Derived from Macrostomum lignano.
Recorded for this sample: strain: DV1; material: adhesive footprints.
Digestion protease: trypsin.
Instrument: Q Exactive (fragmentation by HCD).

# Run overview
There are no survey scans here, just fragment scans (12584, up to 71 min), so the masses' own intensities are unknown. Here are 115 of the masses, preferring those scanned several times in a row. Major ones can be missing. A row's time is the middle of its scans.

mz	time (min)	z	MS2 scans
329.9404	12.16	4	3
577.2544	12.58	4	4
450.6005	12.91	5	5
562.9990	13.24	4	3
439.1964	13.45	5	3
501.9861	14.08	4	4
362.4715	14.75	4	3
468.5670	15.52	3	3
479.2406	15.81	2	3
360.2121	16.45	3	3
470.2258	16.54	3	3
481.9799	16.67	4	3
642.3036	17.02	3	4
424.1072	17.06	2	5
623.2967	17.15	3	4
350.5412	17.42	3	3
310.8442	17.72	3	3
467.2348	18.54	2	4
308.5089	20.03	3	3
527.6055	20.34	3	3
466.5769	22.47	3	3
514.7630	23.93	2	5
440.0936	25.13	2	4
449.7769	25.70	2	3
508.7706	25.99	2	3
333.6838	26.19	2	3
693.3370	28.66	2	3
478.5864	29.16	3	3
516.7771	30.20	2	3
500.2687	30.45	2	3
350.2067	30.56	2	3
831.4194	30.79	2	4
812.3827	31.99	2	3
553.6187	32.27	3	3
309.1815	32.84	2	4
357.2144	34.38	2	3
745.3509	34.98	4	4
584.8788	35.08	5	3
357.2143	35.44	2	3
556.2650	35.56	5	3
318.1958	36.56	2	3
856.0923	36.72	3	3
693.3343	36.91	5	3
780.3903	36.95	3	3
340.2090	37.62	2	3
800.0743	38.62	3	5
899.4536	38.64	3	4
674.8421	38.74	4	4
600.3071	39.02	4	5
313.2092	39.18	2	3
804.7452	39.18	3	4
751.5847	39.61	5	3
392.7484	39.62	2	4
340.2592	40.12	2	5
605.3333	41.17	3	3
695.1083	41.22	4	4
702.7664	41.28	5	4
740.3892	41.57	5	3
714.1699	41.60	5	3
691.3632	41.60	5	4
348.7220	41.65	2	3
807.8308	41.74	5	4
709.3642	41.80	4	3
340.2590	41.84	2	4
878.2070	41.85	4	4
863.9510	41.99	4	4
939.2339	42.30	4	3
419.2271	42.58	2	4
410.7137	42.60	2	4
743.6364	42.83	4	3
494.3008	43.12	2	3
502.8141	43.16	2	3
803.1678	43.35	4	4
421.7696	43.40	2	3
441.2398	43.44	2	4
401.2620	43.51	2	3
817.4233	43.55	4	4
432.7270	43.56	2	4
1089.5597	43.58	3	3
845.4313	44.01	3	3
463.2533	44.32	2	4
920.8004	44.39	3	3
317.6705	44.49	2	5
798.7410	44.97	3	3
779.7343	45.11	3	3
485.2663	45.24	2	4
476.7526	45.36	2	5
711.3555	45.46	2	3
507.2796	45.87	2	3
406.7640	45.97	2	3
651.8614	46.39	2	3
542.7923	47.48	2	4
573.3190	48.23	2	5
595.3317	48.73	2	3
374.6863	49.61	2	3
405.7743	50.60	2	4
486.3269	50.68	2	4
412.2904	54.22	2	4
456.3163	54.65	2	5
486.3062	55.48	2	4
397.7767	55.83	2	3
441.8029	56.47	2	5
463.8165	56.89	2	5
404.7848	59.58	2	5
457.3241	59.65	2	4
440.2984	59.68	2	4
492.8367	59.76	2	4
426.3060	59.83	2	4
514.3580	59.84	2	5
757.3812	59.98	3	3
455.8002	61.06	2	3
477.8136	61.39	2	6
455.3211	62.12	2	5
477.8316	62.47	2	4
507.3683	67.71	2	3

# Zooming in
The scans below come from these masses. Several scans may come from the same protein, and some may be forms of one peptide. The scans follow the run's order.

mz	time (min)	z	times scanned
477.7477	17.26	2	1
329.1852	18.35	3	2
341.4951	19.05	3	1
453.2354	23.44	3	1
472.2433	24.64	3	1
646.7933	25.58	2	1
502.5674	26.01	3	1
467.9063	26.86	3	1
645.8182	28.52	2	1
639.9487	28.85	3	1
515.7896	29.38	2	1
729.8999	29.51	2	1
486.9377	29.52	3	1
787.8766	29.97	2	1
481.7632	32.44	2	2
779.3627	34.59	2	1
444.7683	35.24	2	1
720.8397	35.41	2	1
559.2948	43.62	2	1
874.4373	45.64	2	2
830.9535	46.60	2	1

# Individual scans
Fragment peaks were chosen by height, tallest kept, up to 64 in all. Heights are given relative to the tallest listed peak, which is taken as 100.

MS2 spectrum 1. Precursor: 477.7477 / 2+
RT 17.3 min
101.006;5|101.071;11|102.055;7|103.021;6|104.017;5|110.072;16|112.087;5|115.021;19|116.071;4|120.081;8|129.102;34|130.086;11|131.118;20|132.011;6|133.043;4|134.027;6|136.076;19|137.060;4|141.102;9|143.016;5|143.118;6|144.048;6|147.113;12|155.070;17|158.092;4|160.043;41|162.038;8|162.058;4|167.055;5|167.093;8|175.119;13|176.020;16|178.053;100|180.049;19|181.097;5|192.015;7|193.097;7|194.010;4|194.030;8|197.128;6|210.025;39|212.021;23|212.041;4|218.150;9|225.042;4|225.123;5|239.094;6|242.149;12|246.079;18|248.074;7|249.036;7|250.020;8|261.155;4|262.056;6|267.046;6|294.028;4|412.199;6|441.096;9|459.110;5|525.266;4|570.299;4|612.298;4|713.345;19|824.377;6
Identified fragments: 147.113 y1 +K; 218.150 y2 +A; 525.266 y5 +SGY; 612.298 y6 +S; 713.345 y7 +T; 242.149 b2 +IQ; 129.102 y1-H2O; 130.086 y1-NH3; 824.377 y8-NH3; 412.199 y8-H2O++; 225.123 b2-NH3; 101.071 Q immonium; 136.076 Y immonium
Suggested sequence: IQTSSGYAK - probable, 90%
Source protein: Phosphate carrier protein, mitochondrial (A0A1I8IM90)

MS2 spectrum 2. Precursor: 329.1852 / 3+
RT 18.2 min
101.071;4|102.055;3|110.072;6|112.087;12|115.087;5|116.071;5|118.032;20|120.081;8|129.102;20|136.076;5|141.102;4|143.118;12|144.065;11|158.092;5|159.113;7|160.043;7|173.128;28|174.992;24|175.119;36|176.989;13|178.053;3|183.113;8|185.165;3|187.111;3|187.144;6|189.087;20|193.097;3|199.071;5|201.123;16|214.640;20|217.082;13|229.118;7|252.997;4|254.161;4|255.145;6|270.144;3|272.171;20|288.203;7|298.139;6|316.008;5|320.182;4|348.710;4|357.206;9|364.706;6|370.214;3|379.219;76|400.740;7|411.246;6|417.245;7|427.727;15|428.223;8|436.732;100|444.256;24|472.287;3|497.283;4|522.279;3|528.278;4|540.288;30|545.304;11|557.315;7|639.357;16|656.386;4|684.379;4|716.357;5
Identified fragments: 175.119 y1 +R; 272.171 y2 +P; 214.640 y3++ +R; 557.315 y4 +E; 656.386 y5 +V; 379.219 y6++ +T; 436.732 y7++ +D; 229.118 b2 +ID; 158.092 y1-NH3; 254.161 y2-H2O; 255.145 y2-NH3; 411.246 y3-NH3; 540.288 y4-NH3; 639.357 y5-NH3; 320.182 y5-NH3++; 370.214 y6-H2O++; 427.727 y7-H2O++; 428.223 y7-NH3++; 201.123 a2; 189.087 internal DT-CO; 199.071 internal DT-H2O; 217.082 internal DT; 102.055 E immonium; 112.087 R-NH3 immonium
Suggested sequence: IDTVERPR - secure, 99%
Source protein: GON domain-containing protein (A0A1I8G1P9)

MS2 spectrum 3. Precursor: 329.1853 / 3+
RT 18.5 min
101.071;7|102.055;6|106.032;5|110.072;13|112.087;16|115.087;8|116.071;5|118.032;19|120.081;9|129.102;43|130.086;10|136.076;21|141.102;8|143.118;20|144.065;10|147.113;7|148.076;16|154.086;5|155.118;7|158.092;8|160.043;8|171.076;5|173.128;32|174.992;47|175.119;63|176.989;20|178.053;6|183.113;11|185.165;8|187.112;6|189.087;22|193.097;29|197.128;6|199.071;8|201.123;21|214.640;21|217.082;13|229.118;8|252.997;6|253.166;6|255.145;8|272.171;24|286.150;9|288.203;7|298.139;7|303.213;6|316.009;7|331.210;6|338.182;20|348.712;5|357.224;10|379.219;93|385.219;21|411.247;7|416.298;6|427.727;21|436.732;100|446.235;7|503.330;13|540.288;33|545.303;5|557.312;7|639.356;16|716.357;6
The same precursor as scan 2 and at about the same time. Shared peaks include that scan's b2, y1, y2, y3++, y4, y6++ and y7++.
Identified fragments: 175.119 y1 +R; 272.171 y2 +P; 214.640 y3++ +R; 557.312 y4 +E; 379.219 y6++ +TV; 436.732 y7++ +D; 229.118 b2 +ID; 158.092 y1-NH3; 255.145 y2-NH3; 411.247 y3-NH3; 540.288 y4-NH3; 639.356 y5-NH3; 427.727 y7-H2O++; 201.123 a2; 189.087 internal DT-CO; 199.071 internal DT-H2O; 217.082 internal DT; 286.150 internal ER; 385.219 internal VER; 102.055 E immonium; 112.087 R-NH3 immonium
Suggested sequence: IDTVERPR - secure, 99%
Source protein: GON domain-containing protein (A0A1I8G1P9)

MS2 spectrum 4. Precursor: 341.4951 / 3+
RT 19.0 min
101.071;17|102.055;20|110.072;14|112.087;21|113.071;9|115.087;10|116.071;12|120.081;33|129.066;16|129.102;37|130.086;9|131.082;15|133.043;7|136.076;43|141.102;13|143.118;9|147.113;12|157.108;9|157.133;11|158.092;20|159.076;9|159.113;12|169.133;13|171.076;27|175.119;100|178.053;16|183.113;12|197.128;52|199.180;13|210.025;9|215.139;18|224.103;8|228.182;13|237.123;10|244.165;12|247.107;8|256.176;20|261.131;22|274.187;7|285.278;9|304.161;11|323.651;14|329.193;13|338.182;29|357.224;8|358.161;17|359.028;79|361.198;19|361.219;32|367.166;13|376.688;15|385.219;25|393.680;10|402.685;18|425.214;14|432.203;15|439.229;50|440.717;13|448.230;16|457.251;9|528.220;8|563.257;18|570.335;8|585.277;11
Identified fragments: -
Suggested sequence: none found

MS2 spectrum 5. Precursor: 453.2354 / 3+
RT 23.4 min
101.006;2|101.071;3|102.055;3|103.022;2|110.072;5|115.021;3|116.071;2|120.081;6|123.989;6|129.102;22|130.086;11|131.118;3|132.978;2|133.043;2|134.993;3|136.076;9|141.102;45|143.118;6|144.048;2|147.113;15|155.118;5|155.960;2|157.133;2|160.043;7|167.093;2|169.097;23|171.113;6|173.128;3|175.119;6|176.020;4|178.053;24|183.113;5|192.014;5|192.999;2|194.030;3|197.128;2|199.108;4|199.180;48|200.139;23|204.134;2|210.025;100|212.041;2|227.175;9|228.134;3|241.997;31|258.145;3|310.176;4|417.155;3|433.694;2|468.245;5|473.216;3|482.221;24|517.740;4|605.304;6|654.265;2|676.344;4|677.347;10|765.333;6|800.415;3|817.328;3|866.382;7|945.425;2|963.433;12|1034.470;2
Identified fragments: 147.113 y1 +K; 310.176 y2 +Y; 468.245 y4 +GT; 605.304 y5 +H; 765.333 y6 +C[Carbamidomethyl]; 866.382 y7 +T; 433.694 y7++; 963.433 y8 +P; 482.221 y8++; 1034.470 y9 +A; 517.740 y9++; 227.175 b2 +II; 129.102 y1-H2O; 130.086 y1-NH3; 945.425 y8-H2O; 473.216 y8-H2O++; 199.180 a2; 654.265 internal PTC[Carbamidomethyl]HGT; 110.072 H immonium; 133.043 C(cam) immonium; 136.076 Y immonium
Suggested sequence: IIPAPTC[Carbamidomethyl]HGTYK - secure, 99%
Source protein: GON domain-containing protein (A0A1I8G1P9)

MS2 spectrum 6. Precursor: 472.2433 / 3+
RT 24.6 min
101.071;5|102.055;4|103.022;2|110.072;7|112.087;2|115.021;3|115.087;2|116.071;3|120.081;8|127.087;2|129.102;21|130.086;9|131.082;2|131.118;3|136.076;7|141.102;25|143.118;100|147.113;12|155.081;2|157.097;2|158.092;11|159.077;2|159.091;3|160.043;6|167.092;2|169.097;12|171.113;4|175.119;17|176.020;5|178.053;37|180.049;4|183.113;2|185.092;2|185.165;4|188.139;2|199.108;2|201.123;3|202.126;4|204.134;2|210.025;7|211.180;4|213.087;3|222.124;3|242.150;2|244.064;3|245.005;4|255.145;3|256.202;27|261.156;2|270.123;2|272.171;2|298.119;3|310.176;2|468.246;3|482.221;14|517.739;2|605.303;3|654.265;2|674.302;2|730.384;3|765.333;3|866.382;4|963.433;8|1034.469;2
Compared with scan 5, this peptide measures about 57.02 Da heavier. Recurring here: that scan's y4, y5, y6, y7, y8, y8++, y9 and y9++.
Identified fragments: 147.113 y1 +K; 310.176 y2 +Y; 468.246 y4 +GT; 605.303 y5 +H; 765.333 y6 +C[Carbamidomethyl]; 866.382 y7 +T; 963.433 y8 +P; 482.221 y8++; 1034.469 y9 +A; 517.739 y9++; 171.113 b1 +[Carbamidomethyl]-I; 129.102 y1-H2O; 130.086 y1-NH3; 143.118 a1; 256.202 a2; 131.082 internal GT-CO; 141.102 internal PA-CO; 159.077 internal GT; 169.097 internal PA; 199.108 internal PT; 654.265 internal PTC[Carbamidomethyl]HGT; 110.072 H immonium; 136.076 Y immonium
Suggested sequence: [Carbamidomethyl]-IIPAPTC[Carbamidomethyl]HGTYK - probable, 90%
Source protein: GON domain-containing protein (A0A1I8G1P9)

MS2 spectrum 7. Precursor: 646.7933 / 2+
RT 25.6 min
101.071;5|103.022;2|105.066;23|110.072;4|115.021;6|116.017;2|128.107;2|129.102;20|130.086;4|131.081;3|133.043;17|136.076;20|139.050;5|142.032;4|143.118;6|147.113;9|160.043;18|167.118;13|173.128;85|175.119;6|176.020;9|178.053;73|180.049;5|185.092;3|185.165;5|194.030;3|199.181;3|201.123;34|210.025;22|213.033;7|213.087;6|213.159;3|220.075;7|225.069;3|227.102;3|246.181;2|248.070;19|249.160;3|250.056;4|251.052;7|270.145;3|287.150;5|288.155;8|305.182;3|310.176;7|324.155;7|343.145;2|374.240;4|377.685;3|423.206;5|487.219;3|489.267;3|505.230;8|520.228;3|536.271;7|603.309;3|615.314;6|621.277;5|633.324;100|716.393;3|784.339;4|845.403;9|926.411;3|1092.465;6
Identified fragments: 147.113 y1 +K; 310.176 y2 +Y; 536.271 y4 +PE; 633.324 y5 +P; 845.403 y7 +PD; 423.206 y7++; 1092.465 y9 +SC[Carbamidomethyl]; 201.123 b2 +SI; 288.155 b3 +S; 129.102 y1-H2O; 130.086 y1-NH3; 615.314 y5-H2O; 270.145 b3-H2O; 173.128 a2; 185.092 internal PD-CO; 213.087 internal PD; 220.075 internal SC[Carbamidomethyl]-CO; 227.102 internal PE; 248.070 internal SC[Carbamidomethyl]; 324.155 internal PPE; 487.219 internal PPEY; 133.043 C(cam) immonium; 136.076 Y immonium
Suggested sequence: SISC[Carbamidomethyl]PDPPEYK - secure, 99%
Source protein: GON domain-containing protein (A0A1I8G1P9)

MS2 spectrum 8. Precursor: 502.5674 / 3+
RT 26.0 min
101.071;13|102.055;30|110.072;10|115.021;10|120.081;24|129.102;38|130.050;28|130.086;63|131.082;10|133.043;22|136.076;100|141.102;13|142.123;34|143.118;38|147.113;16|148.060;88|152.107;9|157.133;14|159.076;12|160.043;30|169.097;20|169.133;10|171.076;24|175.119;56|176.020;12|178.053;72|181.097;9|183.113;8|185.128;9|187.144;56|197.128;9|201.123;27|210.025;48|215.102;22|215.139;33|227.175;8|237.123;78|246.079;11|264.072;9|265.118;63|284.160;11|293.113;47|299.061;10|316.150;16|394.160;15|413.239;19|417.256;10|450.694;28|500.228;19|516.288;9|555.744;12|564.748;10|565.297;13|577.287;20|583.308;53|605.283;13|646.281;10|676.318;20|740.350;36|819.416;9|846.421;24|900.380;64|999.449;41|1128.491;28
Identified fragments: 175.119 y1 +R; 417.256 y3 +NK; 577.287 y4 +C[Carbamidomethyl]; 740.350 y5 +Y; 900.380 y6 +C[Carbamidomethyl]; 450.694 y6++; 999.449 y7 +V; 500.228 y7++; 1128.491 y8 +E; 564.748 y8++; 646.281 y9++ +Y; 215.139 b2 +IT; 555.744 y8-H2O++; 197.128 b2-H2O; 187.144 a2; 394.160 internal TYE; 102.055 E immonium; 133.043 C(cam) immonium; 136.076 Y immonium
Suggested sequence: ITYEVC[Carbamidomethyl]YC[Carbamidomethyl]NKR - secure, 99%
Source protein: GON domain-containing protein (A0A1I8G1P9)

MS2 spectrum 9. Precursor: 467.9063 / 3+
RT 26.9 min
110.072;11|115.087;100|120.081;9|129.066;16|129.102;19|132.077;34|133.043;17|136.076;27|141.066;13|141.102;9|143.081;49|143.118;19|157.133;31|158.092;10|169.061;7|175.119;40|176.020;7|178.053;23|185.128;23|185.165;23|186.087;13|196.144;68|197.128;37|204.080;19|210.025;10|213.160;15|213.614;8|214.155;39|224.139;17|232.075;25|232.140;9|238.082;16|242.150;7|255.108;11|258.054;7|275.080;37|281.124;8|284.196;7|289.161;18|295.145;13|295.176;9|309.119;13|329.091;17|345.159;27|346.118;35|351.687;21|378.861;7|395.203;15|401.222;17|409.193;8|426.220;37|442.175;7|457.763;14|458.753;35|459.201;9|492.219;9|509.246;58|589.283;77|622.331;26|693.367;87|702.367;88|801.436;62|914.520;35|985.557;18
Identified fragments: 175.119 y1 +R; 289.161 y2 +N; 426.220 y3 +H; 213.614 y3++; 589.283 y4 +Y; 295.145 y4++; 702.367 y5 +I; 351.687 y5++; 801.436 y6 +V; 401.222 y6++; 914.520 y7 +L; 457.763 y7++; 985.557 y8 +A; 143.081 b2 +AA; 158.092 y1-NH3; 409.193 y3-NH3; 115.087 a2; 157.133 internal AL-CO; 185.128 internal AL; 185.165 internal LV-CO; 186.087 internal AN; 204.080 internal C[Carbamidomethyl]A-CO; 213.160 internal LV; 232.075 internal C[Carbamidomethyl]A; 275.080 internal NC[Carbamidomethyl]; 284.196 internal ALV; 345.159 internal C[Carbamidomethyl]AL; 346.118 internal ANC[Carbamidomethyl]; 459.201 internal NC[Carbamidomethyl]AL; 110.072 H immonium; 133.043 C(cam) immonium; 136.076 Y immonium
Suggested sequence: AANC[Carbamidomethyl]ALVIYHNR - secure, 99%
Source protein: GON domain-containing protein (A0A1I8G1P9)

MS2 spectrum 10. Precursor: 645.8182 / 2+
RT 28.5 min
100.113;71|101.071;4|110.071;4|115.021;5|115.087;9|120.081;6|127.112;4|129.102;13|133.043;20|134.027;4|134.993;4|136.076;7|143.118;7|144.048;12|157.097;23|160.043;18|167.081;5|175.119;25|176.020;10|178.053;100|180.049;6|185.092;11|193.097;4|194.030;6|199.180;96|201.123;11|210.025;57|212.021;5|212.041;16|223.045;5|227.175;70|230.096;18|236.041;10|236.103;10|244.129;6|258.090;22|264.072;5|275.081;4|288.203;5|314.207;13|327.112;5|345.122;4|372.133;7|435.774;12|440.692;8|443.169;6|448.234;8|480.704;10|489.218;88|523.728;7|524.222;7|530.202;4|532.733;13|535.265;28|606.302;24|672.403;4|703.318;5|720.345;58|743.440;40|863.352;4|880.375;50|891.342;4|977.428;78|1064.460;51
Identified fragments: 175.119 y1 +R; 288.203 y2 +I; 448.234 y3 +C[Carbamidomethyl]; 535.265 y4 +S; 606.302 y5 +A; 720.345 y6 +N; 880.375 y7 +C[Carbamidomethyl]; 440.692 y7++; 977.428 y8 +P; 489.218 y8++; 1064.460 y9 +S; 532.733 y9++; 227.175 b2 +LL; 314.207 b3 +S; 703.318 y6-NH3; 863.352 y7-NH3; 480.704 y8-NH3++; 523.728 y9-H2O++; 524.222 y9-NH3++; 199.180 a2; 157.097 internal SP-CO; 167.081 internal SP-H2O; 185.092 internal SP; 201.123 internal LS; 230.096 internal PC[Carbamidomethyl]-CO; 258.090 internal PC[Carbamidomethyl]; 275.081 internal C[Carbamidomethyl]N; 327.112 internal SPC[Carbamidomethyl]-H2O; 345.122 internal SPC[Carbamidomethyl]; 372.133 internal PC[Carbamidomethyl]N; 443.169 internal PC[Carbamidomethyl]NA; 530.202 internal PC[Carbamidomethyl]NAS; 133.043 C(cam) immonium
Suggested sequence: LLSPC[Carbamidomethyl]NASC[Carbamidomethyl]IR - secure, 99%
Source protein: GON domain-containing protein (A0A1I8G1P9)

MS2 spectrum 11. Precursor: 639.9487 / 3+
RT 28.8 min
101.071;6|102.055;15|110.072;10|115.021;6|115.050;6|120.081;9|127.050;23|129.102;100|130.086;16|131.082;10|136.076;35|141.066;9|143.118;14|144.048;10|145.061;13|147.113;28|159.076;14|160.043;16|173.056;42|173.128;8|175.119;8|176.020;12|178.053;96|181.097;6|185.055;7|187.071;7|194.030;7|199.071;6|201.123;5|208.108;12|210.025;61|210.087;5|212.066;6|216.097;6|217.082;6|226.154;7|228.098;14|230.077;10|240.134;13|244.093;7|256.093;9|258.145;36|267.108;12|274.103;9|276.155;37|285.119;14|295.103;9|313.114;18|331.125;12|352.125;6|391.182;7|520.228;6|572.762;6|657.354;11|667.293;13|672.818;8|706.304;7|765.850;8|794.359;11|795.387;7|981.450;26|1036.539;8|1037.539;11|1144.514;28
Identified fragments: 147.113 y1 +K; 276.155 y2 +E; 391.182 y3 +D; 520.228 y4 +E; 667.293 y5 +F; 795.387 y6 +K; 981.450 y8 +GE; 1144.514 y9 +Y; 572.762 y9++; 672.818 y11++ +SI; 765.850 y13++ +GE; 794.359 y14++ +G; 173.056 b2 +GN[Deamidated]; 230.077 b3 +G; 331.125 b4 +T; 129.102 y1-H2O; 130.086 y1-NH3; 258.145 y2-H2O; 212.066 b3-H2O; 313.114 b4-H2O; 145.061 a2; 216.097 internal GTG; 244.093 internal GGE; 256.093 internal N[Deamidated]GT-H2O; 274.103 internal N[Deamidated]GT; 102.055 E immonium; 120.081 F immonium; 136.076 Y immonium
Suggested sequence: GN[Deamidated]GTGGESIYGEKFEDEK - secure, 98%
Source protein: peptidylprolyl isomerase (A0A1I8I3L9)

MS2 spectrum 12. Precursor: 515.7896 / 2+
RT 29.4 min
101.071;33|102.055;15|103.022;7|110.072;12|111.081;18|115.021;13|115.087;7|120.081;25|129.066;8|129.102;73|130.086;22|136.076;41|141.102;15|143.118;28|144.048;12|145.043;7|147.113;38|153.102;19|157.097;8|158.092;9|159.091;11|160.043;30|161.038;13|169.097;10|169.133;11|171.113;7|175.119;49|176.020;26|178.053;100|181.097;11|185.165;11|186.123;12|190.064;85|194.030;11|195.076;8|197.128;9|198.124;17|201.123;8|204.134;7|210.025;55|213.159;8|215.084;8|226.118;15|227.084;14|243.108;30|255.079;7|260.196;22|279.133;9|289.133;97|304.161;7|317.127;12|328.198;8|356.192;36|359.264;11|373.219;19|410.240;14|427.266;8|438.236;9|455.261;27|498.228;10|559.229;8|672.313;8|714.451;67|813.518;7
Identified fragments: 147.113 y1 +K; 260.196 y2 +I; 359.264 y3 +V; 714.451 y7; 813.518 y8 +V; 317.127 b2 +[Carbamidomethyl]-C[Carbamidomethyl]V; 559.229 b5 +GGQ; 672.313 b6 +L; 129.102 y1-H2O; 130.086 y1-NH3; 190.064 a1; 289.133 a2; 243.108 internal GGQ; 356.192 internal GGQL; 101.071 Q immonium
Suggested sequence: [Carbamidomethyl]-C[Carbamidomethyl]VGGQLVIK - favoured, 70%; else none of these - outside chance, 30%
Source protein: GON domain-containing protein (A0A1I8G1P9), if the peptide is right

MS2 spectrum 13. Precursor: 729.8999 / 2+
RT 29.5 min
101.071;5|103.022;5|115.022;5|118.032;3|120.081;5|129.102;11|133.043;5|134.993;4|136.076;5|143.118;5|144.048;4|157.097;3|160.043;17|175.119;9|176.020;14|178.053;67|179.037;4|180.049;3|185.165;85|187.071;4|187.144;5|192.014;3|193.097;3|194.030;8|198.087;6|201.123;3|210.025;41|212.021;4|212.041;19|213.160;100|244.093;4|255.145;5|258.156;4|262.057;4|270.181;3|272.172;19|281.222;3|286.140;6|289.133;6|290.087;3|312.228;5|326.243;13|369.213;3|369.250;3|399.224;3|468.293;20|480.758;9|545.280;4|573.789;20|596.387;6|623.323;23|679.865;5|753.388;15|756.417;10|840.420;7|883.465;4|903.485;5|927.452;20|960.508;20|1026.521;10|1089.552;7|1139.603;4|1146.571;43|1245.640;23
Identified fragments: 175.119 y1 +R; 272.172 y2 +P; 468.293 y4 +PV; 596.387 y5 +K; 756.417 y6 +C[Carbamidomethyl]; 903.485 y7 +F; 960.508 y8 +G; 480.758 y8++; 1089.552 y9 +E; 545.280 y9++; 1146.571 y10 +G; 573.789 y10++; 1245.640 y11 +V; 623.323 y11++; 679.865 y12++ +L; 213.160 b2 +VL; 312.228 b3 +V; 369.250 b4 +G; 255.145 y2-NH3; 185.165 a2; 129.102 internal VG-CO; 157.097 internal VG; 187.071 internal GE; 244.093 internal GEG; 270.181 internal LVG; 286.140 internal VGE; 289.133 internal C[Carbamidomethyl]K; 399.224 internal LVGE; 120.081 F immonium; 133.043 C(cam) immonium
Suggested sequence: VLVGEGFC[Carbamidomethyl]KPVPR selected as M+1 - secure, 99%
Source protein: GON domain-containing protein (A0A1I8G1P9)

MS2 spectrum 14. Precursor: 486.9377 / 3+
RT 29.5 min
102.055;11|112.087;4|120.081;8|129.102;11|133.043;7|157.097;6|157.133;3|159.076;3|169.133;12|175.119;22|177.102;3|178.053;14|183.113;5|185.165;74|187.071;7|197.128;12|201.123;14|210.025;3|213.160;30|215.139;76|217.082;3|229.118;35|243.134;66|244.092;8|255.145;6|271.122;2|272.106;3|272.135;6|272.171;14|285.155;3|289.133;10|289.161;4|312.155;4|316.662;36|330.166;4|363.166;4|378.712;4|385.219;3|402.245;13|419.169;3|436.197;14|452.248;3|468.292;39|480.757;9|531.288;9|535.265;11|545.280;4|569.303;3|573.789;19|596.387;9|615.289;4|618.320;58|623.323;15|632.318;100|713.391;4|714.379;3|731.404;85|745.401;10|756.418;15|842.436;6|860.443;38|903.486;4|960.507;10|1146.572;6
Identified fragments: 175.119 y1 +R; 272.171 y2 +P; 468.292 y4 +PV; 596.387 y5 +K; 756.418 y6 +C[Carbamidomethyl]; 378.712 y6++; 903.486 y7 +F; 452.248 y7++; 960.507 y8 +G; 480.757 y8++; 545.280 y9++ +E; 1146.572 y10 +G; 573.789 y10++; 623.323 y11++ +V; 213.160 b2 +VL; 255.145 y2-NH3; 185.165 a2; 244.092 internal GEG; 102.055 E immonium; 112.087 R-NH3 immonium; 120.081 F immonium; 133.043 C(cam) immonium
Suggested sequence: VLVGEGFC[Carbamidomethyl]KPVPR selected as M+1 - secure, 99%
Source protein: GON domain-containing protein (A0A1I8G1P9)

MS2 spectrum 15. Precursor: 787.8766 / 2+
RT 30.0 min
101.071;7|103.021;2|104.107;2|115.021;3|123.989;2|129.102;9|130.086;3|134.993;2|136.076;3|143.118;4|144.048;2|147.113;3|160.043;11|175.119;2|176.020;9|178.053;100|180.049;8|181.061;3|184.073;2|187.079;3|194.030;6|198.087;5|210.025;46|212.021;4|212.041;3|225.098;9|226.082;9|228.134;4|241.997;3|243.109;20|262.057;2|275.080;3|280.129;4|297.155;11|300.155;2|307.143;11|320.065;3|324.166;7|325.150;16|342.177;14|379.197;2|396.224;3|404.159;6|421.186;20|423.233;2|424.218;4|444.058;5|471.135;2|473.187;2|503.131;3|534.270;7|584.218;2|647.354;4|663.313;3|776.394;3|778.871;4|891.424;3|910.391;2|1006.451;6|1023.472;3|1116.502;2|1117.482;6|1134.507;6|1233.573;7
Identified fragments: 147.113 y1 +K; 307.143 y2 +C[Carbamidomethyl]; 421.186 y3 +N; 534.270 y4 +I; 647.354 y5 +L; 776.394 y6 +E; 891.424 y7 +D; 1006.451 y8 +D; 1134.507 y9 +Q; 1233.573 y10 +V; 243.109 b2 +QN; 342.177 b3 +V; 129.102 y1-H2O; 130.086 y1-NH3; 404.159 y3-NH3; 1116.502 y9-H2O; 1117.482 y9-NH3; 225.098 b2-H2O; 226.082 b2-NH3; 324.166 b3-H2O; 325.150 b3-NH3; 423.233 b4-H2O; 424.218 b4-NH3; 910.391 b8-H2O; 1023.472 b9-H2O; 101.071 a1; 778.871 p-H2O++; 473.187 internal DDEL
Suggested sequence: QNVVQDDELINC[Carbamidomethyl]K - secure, 99%
Source protein: GON domain-containing protein (A0A1I8G1P9)

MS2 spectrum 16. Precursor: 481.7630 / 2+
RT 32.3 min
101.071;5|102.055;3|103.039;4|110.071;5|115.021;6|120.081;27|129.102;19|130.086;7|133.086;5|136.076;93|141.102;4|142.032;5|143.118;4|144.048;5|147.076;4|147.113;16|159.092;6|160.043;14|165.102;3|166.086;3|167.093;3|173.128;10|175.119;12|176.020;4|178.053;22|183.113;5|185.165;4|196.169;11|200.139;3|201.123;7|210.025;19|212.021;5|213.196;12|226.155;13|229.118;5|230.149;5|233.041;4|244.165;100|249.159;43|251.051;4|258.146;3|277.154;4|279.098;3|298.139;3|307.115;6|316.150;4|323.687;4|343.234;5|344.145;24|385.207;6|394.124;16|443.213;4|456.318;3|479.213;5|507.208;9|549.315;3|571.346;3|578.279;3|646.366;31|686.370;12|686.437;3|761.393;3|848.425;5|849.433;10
Identified fragments: 147.113 y1 +K; 244.165 y2 +P; 343.234 y3 +V; 456.318 y4 +L; 571.346 y5 +D; 686.370 y6 +D; 849.433 y7 +Y; 277.154 b2 +LY; 507.208 b4 +DD; 129.102 y1-H2O; 130.086 y1-NH3; 226.155 y2-H2O; 249.159 a2; 479.213 a4; 201.123 internal DL-CO; 229.118 internal DL; 279.098 internal YD; 344.145 internal DDL; 394.124 internal YDD; 443.213 internal DDLV; 136.076 Y immonium
Suggested sequence: LYDDLVPK - secure, 99%
Source protein: peptidylprolyl isomerase (A0A1I8I3L9)

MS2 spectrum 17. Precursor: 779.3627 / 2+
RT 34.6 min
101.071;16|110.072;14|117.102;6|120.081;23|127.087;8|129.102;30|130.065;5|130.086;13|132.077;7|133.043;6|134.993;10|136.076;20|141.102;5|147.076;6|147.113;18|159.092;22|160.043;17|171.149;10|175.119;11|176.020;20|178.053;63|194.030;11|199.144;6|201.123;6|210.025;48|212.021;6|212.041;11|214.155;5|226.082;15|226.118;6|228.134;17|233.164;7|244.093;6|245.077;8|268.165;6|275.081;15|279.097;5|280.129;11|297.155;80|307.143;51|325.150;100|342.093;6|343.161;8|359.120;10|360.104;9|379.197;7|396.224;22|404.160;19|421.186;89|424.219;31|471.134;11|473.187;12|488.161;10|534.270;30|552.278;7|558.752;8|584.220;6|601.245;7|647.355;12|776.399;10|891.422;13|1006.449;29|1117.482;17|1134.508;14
Against scan 15, this peptide measures about 17.03 Da lighter. Shared peaks include that scan's y2, y3, y4, y5, y6, y7, y8 and y9. Shifted by that mass: that scan's b2 to 226.082, b3 to 325.150.
Identified fragments: 147.113 y1 +K; 307.143 y2 +C[Carbamidomethyl]; 421.186 y3 +N; 534.270 y4 +I; 647.355 y5 +L; 776.399 y6 +E; 891.422 y7 +D; 1006.449 y8 +D; 1134.508 y9 +Q; 226.082 b2 +[Gln->pyro-Glu]-QN; 325.150 b3 +V; 424.219 b4 +V; 552.278 b5 +Q; 129.102 y1-H2O; 130.086 y1-NH3; 404.160 y3-NH3; 1117.482 y9-NH3; 558.752 y9-H2O++; 297.155 a3; 396.224 a4; 171.149 internal VV-CO; 199.144 internal VV; 228.134 internal VQ; 244.093 internal QD; 245.077 internal DE; 275.081 internal NC[Carbamidomethyl]; 342.093 internal DDE-H2O; 343.161 internal VQD; 359.120 internal QDD; 360.104 internal DDE; 473.187 internal DDEL; 488.161 internal QDDE; 101.071 Q immonium; 133.043 C(cam) immonium
Suggested sequence: [Gln->pyro-Glu]-QNVVQDDELINC[Carbamidomethyl]K - secure, 99%
Source protein: GON domain-containing protein (A0A1I8G1P9)

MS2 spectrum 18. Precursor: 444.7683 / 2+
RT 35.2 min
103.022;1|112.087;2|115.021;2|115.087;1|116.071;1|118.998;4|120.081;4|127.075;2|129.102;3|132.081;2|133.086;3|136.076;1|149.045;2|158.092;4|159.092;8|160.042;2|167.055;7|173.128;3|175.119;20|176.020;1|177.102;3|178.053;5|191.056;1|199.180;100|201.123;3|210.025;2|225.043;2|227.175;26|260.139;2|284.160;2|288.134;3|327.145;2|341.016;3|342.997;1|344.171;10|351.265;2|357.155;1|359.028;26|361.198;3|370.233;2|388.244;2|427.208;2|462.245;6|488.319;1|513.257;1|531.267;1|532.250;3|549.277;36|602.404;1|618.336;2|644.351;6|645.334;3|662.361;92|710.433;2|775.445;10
Identified fragments: 175.119 y1 +R; 361.198 y2 +W; 462.245 y3 +T; 549.277 y4 +S; 662.361 y5 +I; 775.445 y6 +I; 227.175 b2 +LI; 158.092 y1-NH3; 344.171 y2-NH3; 531.267 y4-H2O; 532.250 y4-NH3; 644.351 y5-H2O; 645.334 y5-NH3; 199.180 a2; 173.128 internal IS-CO; 201.123 internal IS; 260.139 internal TW-CO; 288.134 internal TW; 112.087 R-NH3 immonium; 159.092 W immonium
Suggested sequence: LIISTWR - secure, 99%
Source protein: GON domain-containing protein (A0A1I8G1P9)

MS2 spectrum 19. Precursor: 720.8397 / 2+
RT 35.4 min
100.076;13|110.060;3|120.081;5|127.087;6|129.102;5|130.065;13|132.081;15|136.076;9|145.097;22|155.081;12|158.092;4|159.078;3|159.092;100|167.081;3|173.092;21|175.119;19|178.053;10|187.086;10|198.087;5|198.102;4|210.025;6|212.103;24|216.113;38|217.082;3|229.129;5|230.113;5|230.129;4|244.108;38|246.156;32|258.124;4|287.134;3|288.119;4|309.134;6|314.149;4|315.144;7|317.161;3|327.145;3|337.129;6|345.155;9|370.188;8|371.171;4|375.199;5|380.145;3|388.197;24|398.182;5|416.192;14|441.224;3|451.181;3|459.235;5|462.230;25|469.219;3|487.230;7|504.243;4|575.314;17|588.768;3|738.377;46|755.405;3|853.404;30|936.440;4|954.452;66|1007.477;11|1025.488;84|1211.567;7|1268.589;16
Identified fragments: 175.119 y1 +R; 246.156 y2 +A; 375.199 y3 +E; 462.230 y4 +S; 575.314 y5 +I; 738.377 y6 +Y; 853.404 y7 +D; 954.452 y8 +T; 1025.488 y9 +A; 1211.567 y10 +W; 1268.589 y11 +G; 173.092 b2 +AT; 230.113 b3 +G; 416.192 b4 +W; 487.230 b5 +A; 158.092 y1-NH3; 229.129 y2-NH3; 936.440 y8-H2O; 1007.477 y9-H2O; 504.243 y9-H2O++; 155.081 b2-H2O; 212.103 b3-H2O; 398.182 b4-H2O; 469.219 b5-H2O; 145.097 a2; 388.197 a4; 459.235 a5; 159.078 internal TG; 216.113 internal GW-CO; 217.082 internal TD; 230.129 internal WA-CO; 244.108 internal GW; 258.124 internal WA; 288.119 internal ATD; 315.144 internal GWA; 327.145 internal TGW-H2O; 345.155 internal TGW; 380.145 internal TDY; 451.181 internal ATDY; 136.076 Y immonium; 159.092 W immonium
Suggested sequence: ATGWATDYISEAR - secure, 99%
Source protein: GON domain-containing protein (A0A1I8G1P9)

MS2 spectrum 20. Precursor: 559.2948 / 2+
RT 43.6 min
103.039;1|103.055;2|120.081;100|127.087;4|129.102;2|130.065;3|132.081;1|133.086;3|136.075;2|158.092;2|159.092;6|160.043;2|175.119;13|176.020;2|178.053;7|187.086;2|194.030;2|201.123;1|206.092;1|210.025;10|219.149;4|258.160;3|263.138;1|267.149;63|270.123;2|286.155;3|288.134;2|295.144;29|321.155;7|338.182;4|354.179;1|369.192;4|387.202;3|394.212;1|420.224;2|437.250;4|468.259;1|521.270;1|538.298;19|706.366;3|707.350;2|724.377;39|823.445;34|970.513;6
Identified fragments: 175.119 y1 +R; 338.182 y2 +Y; 437.250 y3 +V; 538.298 y4 +T; 724.377 y5 +W; 823.445 y6 +V; 970.513 y7 +F; 295.144 b2 +FF; 394.212 b3 +V; 158.092 y1-NH3; 321.155 y2-NH3; 420.224 y3-NH3; 521.270 y4-NH3; 706.366 y5-H2O; 707.350 y5-NH3; 354.179 y5-NH3++; 267.149 a2; 201.123 internal TV; 258.160 internal VW-CO; 263.138 internal VY; 270.123 internal WT-H2O; 286.155 internal VW; 288.134 internal WT; 369.192 internal VWT-H2O; 387.202 internal VWT; 120.081 F immonium; 136.075 Y immonium; 159.092 W immonium
Suggested sequence: FFVWTVYR - secure, 99%
Source protein: GON domain-containing protein (A0A1I8G1P9)

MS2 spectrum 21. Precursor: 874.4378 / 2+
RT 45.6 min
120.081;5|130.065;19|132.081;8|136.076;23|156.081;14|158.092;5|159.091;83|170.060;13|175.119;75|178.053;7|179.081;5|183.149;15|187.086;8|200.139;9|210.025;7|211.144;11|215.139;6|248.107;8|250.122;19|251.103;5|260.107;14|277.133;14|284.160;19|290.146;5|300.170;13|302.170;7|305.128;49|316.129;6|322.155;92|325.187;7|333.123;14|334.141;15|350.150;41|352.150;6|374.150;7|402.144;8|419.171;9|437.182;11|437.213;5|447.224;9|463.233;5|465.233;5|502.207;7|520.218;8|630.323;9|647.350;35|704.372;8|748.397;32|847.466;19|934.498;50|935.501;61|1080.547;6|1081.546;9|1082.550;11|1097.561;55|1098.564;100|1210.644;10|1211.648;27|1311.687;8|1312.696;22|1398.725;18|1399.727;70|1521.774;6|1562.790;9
Identified fragments: 175.119 y1 +R; 290.146 y2 +D; 437.213 y3 +F; 647.350 y5 +PI; 748.397 y6 +T; 847.466 y7 +V; 934.498 y8 +S; 1097.561 y9 +Y; 1210.644 y10 +L; 1398.725 y12 +ST; 350.150 b2 +WY; 437.182 b3 +S; 158.092 y1-NH3; 630.323 y5-NH3; 419.171 b3-H2O; 520.218 b4-H2O; 322.155 a2; 183.149 internal PI-CO; 211.144 internal PI; 215.139 internal TL; 251.103 internal YS; 284.160 internal STL-H2O; 302.170 internal STL; 334.141 internal YST-H2O; 352.150 internal YST; 465.233 internal YSTL; 120.081 F immonium; 136.076 Y immonium; 159.091 W immonium
Suggested sequence: WYSTLYSVTPIFDR - secure, 99%
Source protein: GON domain-containing protein (A0A1I8G1P9)

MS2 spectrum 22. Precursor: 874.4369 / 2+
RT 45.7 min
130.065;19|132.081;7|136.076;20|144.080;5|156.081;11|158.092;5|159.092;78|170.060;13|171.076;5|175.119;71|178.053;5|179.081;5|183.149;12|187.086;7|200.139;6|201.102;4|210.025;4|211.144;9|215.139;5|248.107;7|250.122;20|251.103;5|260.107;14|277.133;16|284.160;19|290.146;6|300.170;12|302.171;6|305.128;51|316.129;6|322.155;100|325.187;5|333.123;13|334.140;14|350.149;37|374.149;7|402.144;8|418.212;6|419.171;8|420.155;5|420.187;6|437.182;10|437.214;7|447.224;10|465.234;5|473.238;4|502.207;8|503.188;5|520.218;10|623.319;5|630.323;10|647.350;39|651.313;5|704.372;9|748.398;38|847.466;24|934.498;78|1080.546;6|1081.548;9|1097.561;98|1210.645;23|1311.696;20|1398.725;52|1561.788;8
Same precursor as scan 21 and at about the same time. Shared peaks include scan 21's y3, y5, y6, y7, y8, y9, y10 and y12.
Identified fragments: 175.119 y1 +R; 290.146 y2 +D; 437.214 y3 +F; 647.350 y5 +PI; 748.398 y6 +T; 847.466 y7 +V; 934.498 y8 +S; 1097.561 y9 +Y; 1210.645 y10 +L; 1311.696 y11 +T; 1398.725 y12 +S; 1561.788 y13 +Y; 350.149 b2 +WY; 437.182 b3 +S; 651.313 b5 +TL; 158.092 y1-NH3; 420.187 y3-NH3; 630.323 y5-NH3; 419.171 b3-H2O; 520.218 b4-H2O; 322.155 a2; 623.319 a5; 183.149 internal PI-CO; 211.144 internal PI; 215.139 internal TL; 251.103 internal YS; 284.160 internal STL-H2O; 302.171 internal STL; 465.234 internal YSTL; 473.238 internal PIFD; 136.076 Y immonium; 159.092 W immonium
Suggested sequence: WYSTLYSVTPIFDR - secure, 99%
Source protein: GON domain-containing protein (A0A1I8G1P9)

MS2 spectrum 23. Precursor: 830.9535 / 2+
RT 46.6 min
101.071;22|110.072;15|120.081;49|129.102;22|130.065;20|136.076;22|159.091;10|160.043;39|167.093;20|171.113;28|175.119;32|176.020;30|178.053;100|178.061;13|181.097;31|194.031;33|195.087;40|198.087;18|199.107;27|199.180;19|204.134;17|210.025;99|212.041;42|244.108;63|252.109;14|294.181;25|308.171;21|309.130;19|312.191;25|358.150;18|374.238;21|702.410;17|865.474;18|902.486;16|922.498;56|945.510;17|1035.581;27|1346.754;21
Identified fragments: 204.134 y2 +GK; 374.238 y4 +GL; 702.410 y7 +SLQ; 865.474 y8 +Y; 922.498 y9 +G; 1035.581 y10 +I; 1346.754 y13 +PTL; 244.108 b2 +GW; 129.102 y1-H2O; 294.181 internal PTL-H2O; 312.191 internal PTL; 101.071 Q immonium; 136.076 Y immonium; 159.091 W immonium
Suggested sequence: GWAPTLIGYSLQGLGK - secure, 99%
Source protein: Phosphate carrier protein, mitochondrial (A0A1I8IM90)

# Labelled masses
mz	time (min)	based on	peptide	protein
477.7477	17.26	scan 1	IQTSSGYAK	Phosphate carrier protein, mitochondrial (A0A1I8IM90)
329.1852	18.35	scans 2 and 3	IDTVERPR	GON domain-containing protein (A0A1I8G1P9)
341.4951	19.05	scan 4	unlabelled	-
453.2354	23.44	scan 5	IIPAPTC[Carbamidomethyl]HGTYK	GON domain-containing protein (A0A1I8G1P9)
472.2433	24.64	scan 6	[Carbamidomethyl]-IIPAPTC[Carbamidomethyl]HGTYK	GON domain-containing protein (A0A1I8G1P9)
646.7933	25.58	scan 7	SISC[Carbamidomethyl]PDPPEYK	GON domain-containing protein (A0A1I8G1P9)
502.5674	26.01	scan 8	ITYEVC[Carbamidomethyl]YC[Carbamidomethyl]NKR	GON domain-containing protein (A0A1I8G1P9)
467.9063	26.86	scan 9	AANC[Carbamidomethyl]ALVIYHNR	GON domain-containing protein (A0A1I8G1P9)
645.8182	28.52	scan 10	LLSPC[Carbamidomethyl]NASC[Carbamidomethyl]IR	GON domain-containing protein (A0A1I8G1P9)
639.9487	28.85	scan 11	GN[Deamidated]GTGGESIYGEKFEDEK	peptidylprolyl isomerase (A0A1I8I3L9)
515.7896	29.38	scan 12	[Carbamidomethyl]-C[Carbamidomethyl]VGGQLVIK (uncertain)	GON domain-containing protein (A0A1I8G1P9), if the peptide is right
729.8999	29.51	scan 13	VLVGEGFC[Carbamidomethyl]KPVPR selected as M+1	GON domain-containing protein (A0A1I8G1P9)
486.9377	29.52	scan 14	VLVGEGFC[Carbamidomethyl]KPVPR selected as M+1	GON domain-containing protein (A0A1I8G1P9)
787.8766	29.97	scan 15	QNVVQDDELINC[Carbamidomethyl]K	GON domain-containing protein (A0A1I8G1P9)
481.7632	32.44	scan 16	LYDDLVPK	peptidylprolyl isomerase (A0A1I8I3L9)
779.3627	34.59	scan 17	[Gln->pyro-Glu]-QNVVQDDELINC[Carbamidomethyl]K	GON domain-containing protein (A0A1I8G1P9)
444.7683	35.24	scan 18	LIISTWR	GON domain-containing protein (A0A1I8G1P9)
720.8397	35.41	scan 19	ATGWATDYISEAR	GON domain-containing protein (A0A1I8G1P9)
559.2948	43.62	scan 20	FFVWTVYR	GON domain-containing protein (A0A1I8G1P9)
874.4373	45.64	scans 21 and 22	WYSTLYSVTPIFDR	GON domain-containing protein (A0A1I8G1P9)
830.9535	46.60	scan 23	GWAPTLIGYSLQGLGK	Phosphate carrier protein, mitochondrial (A0A1I8IM90)

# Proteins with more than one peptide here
- Scans 1 and 23: 2 peptides of Phosphate carrier protein, mitochondrial (A0A1I8IM90). These scans cover residues 230-245 and 298-306 of its 1106 residues.
- Scans 2, 3, 5, 6, 7, 8, 9, 10, 13, 14, 15, 17, 18, 19, 20, 21 and 22: 12 peptides of GON domain-containing protein (A0A1I8G1P9). These scans cover residues 43-50, 107-119, 129-140, 219-231, 462-472, 487-493, 773-785, 788-799, 815-822, 950-960, 1107-1120 and 1144-1154 of its 4800 residues. Scan 12 may belong here too.
- Scans 11 and 16: 2 peptides of peptidylprolyl isomerase (A0A1I8I3L9). These scans cover residues 22-29 and 75-92 of its 330 residues.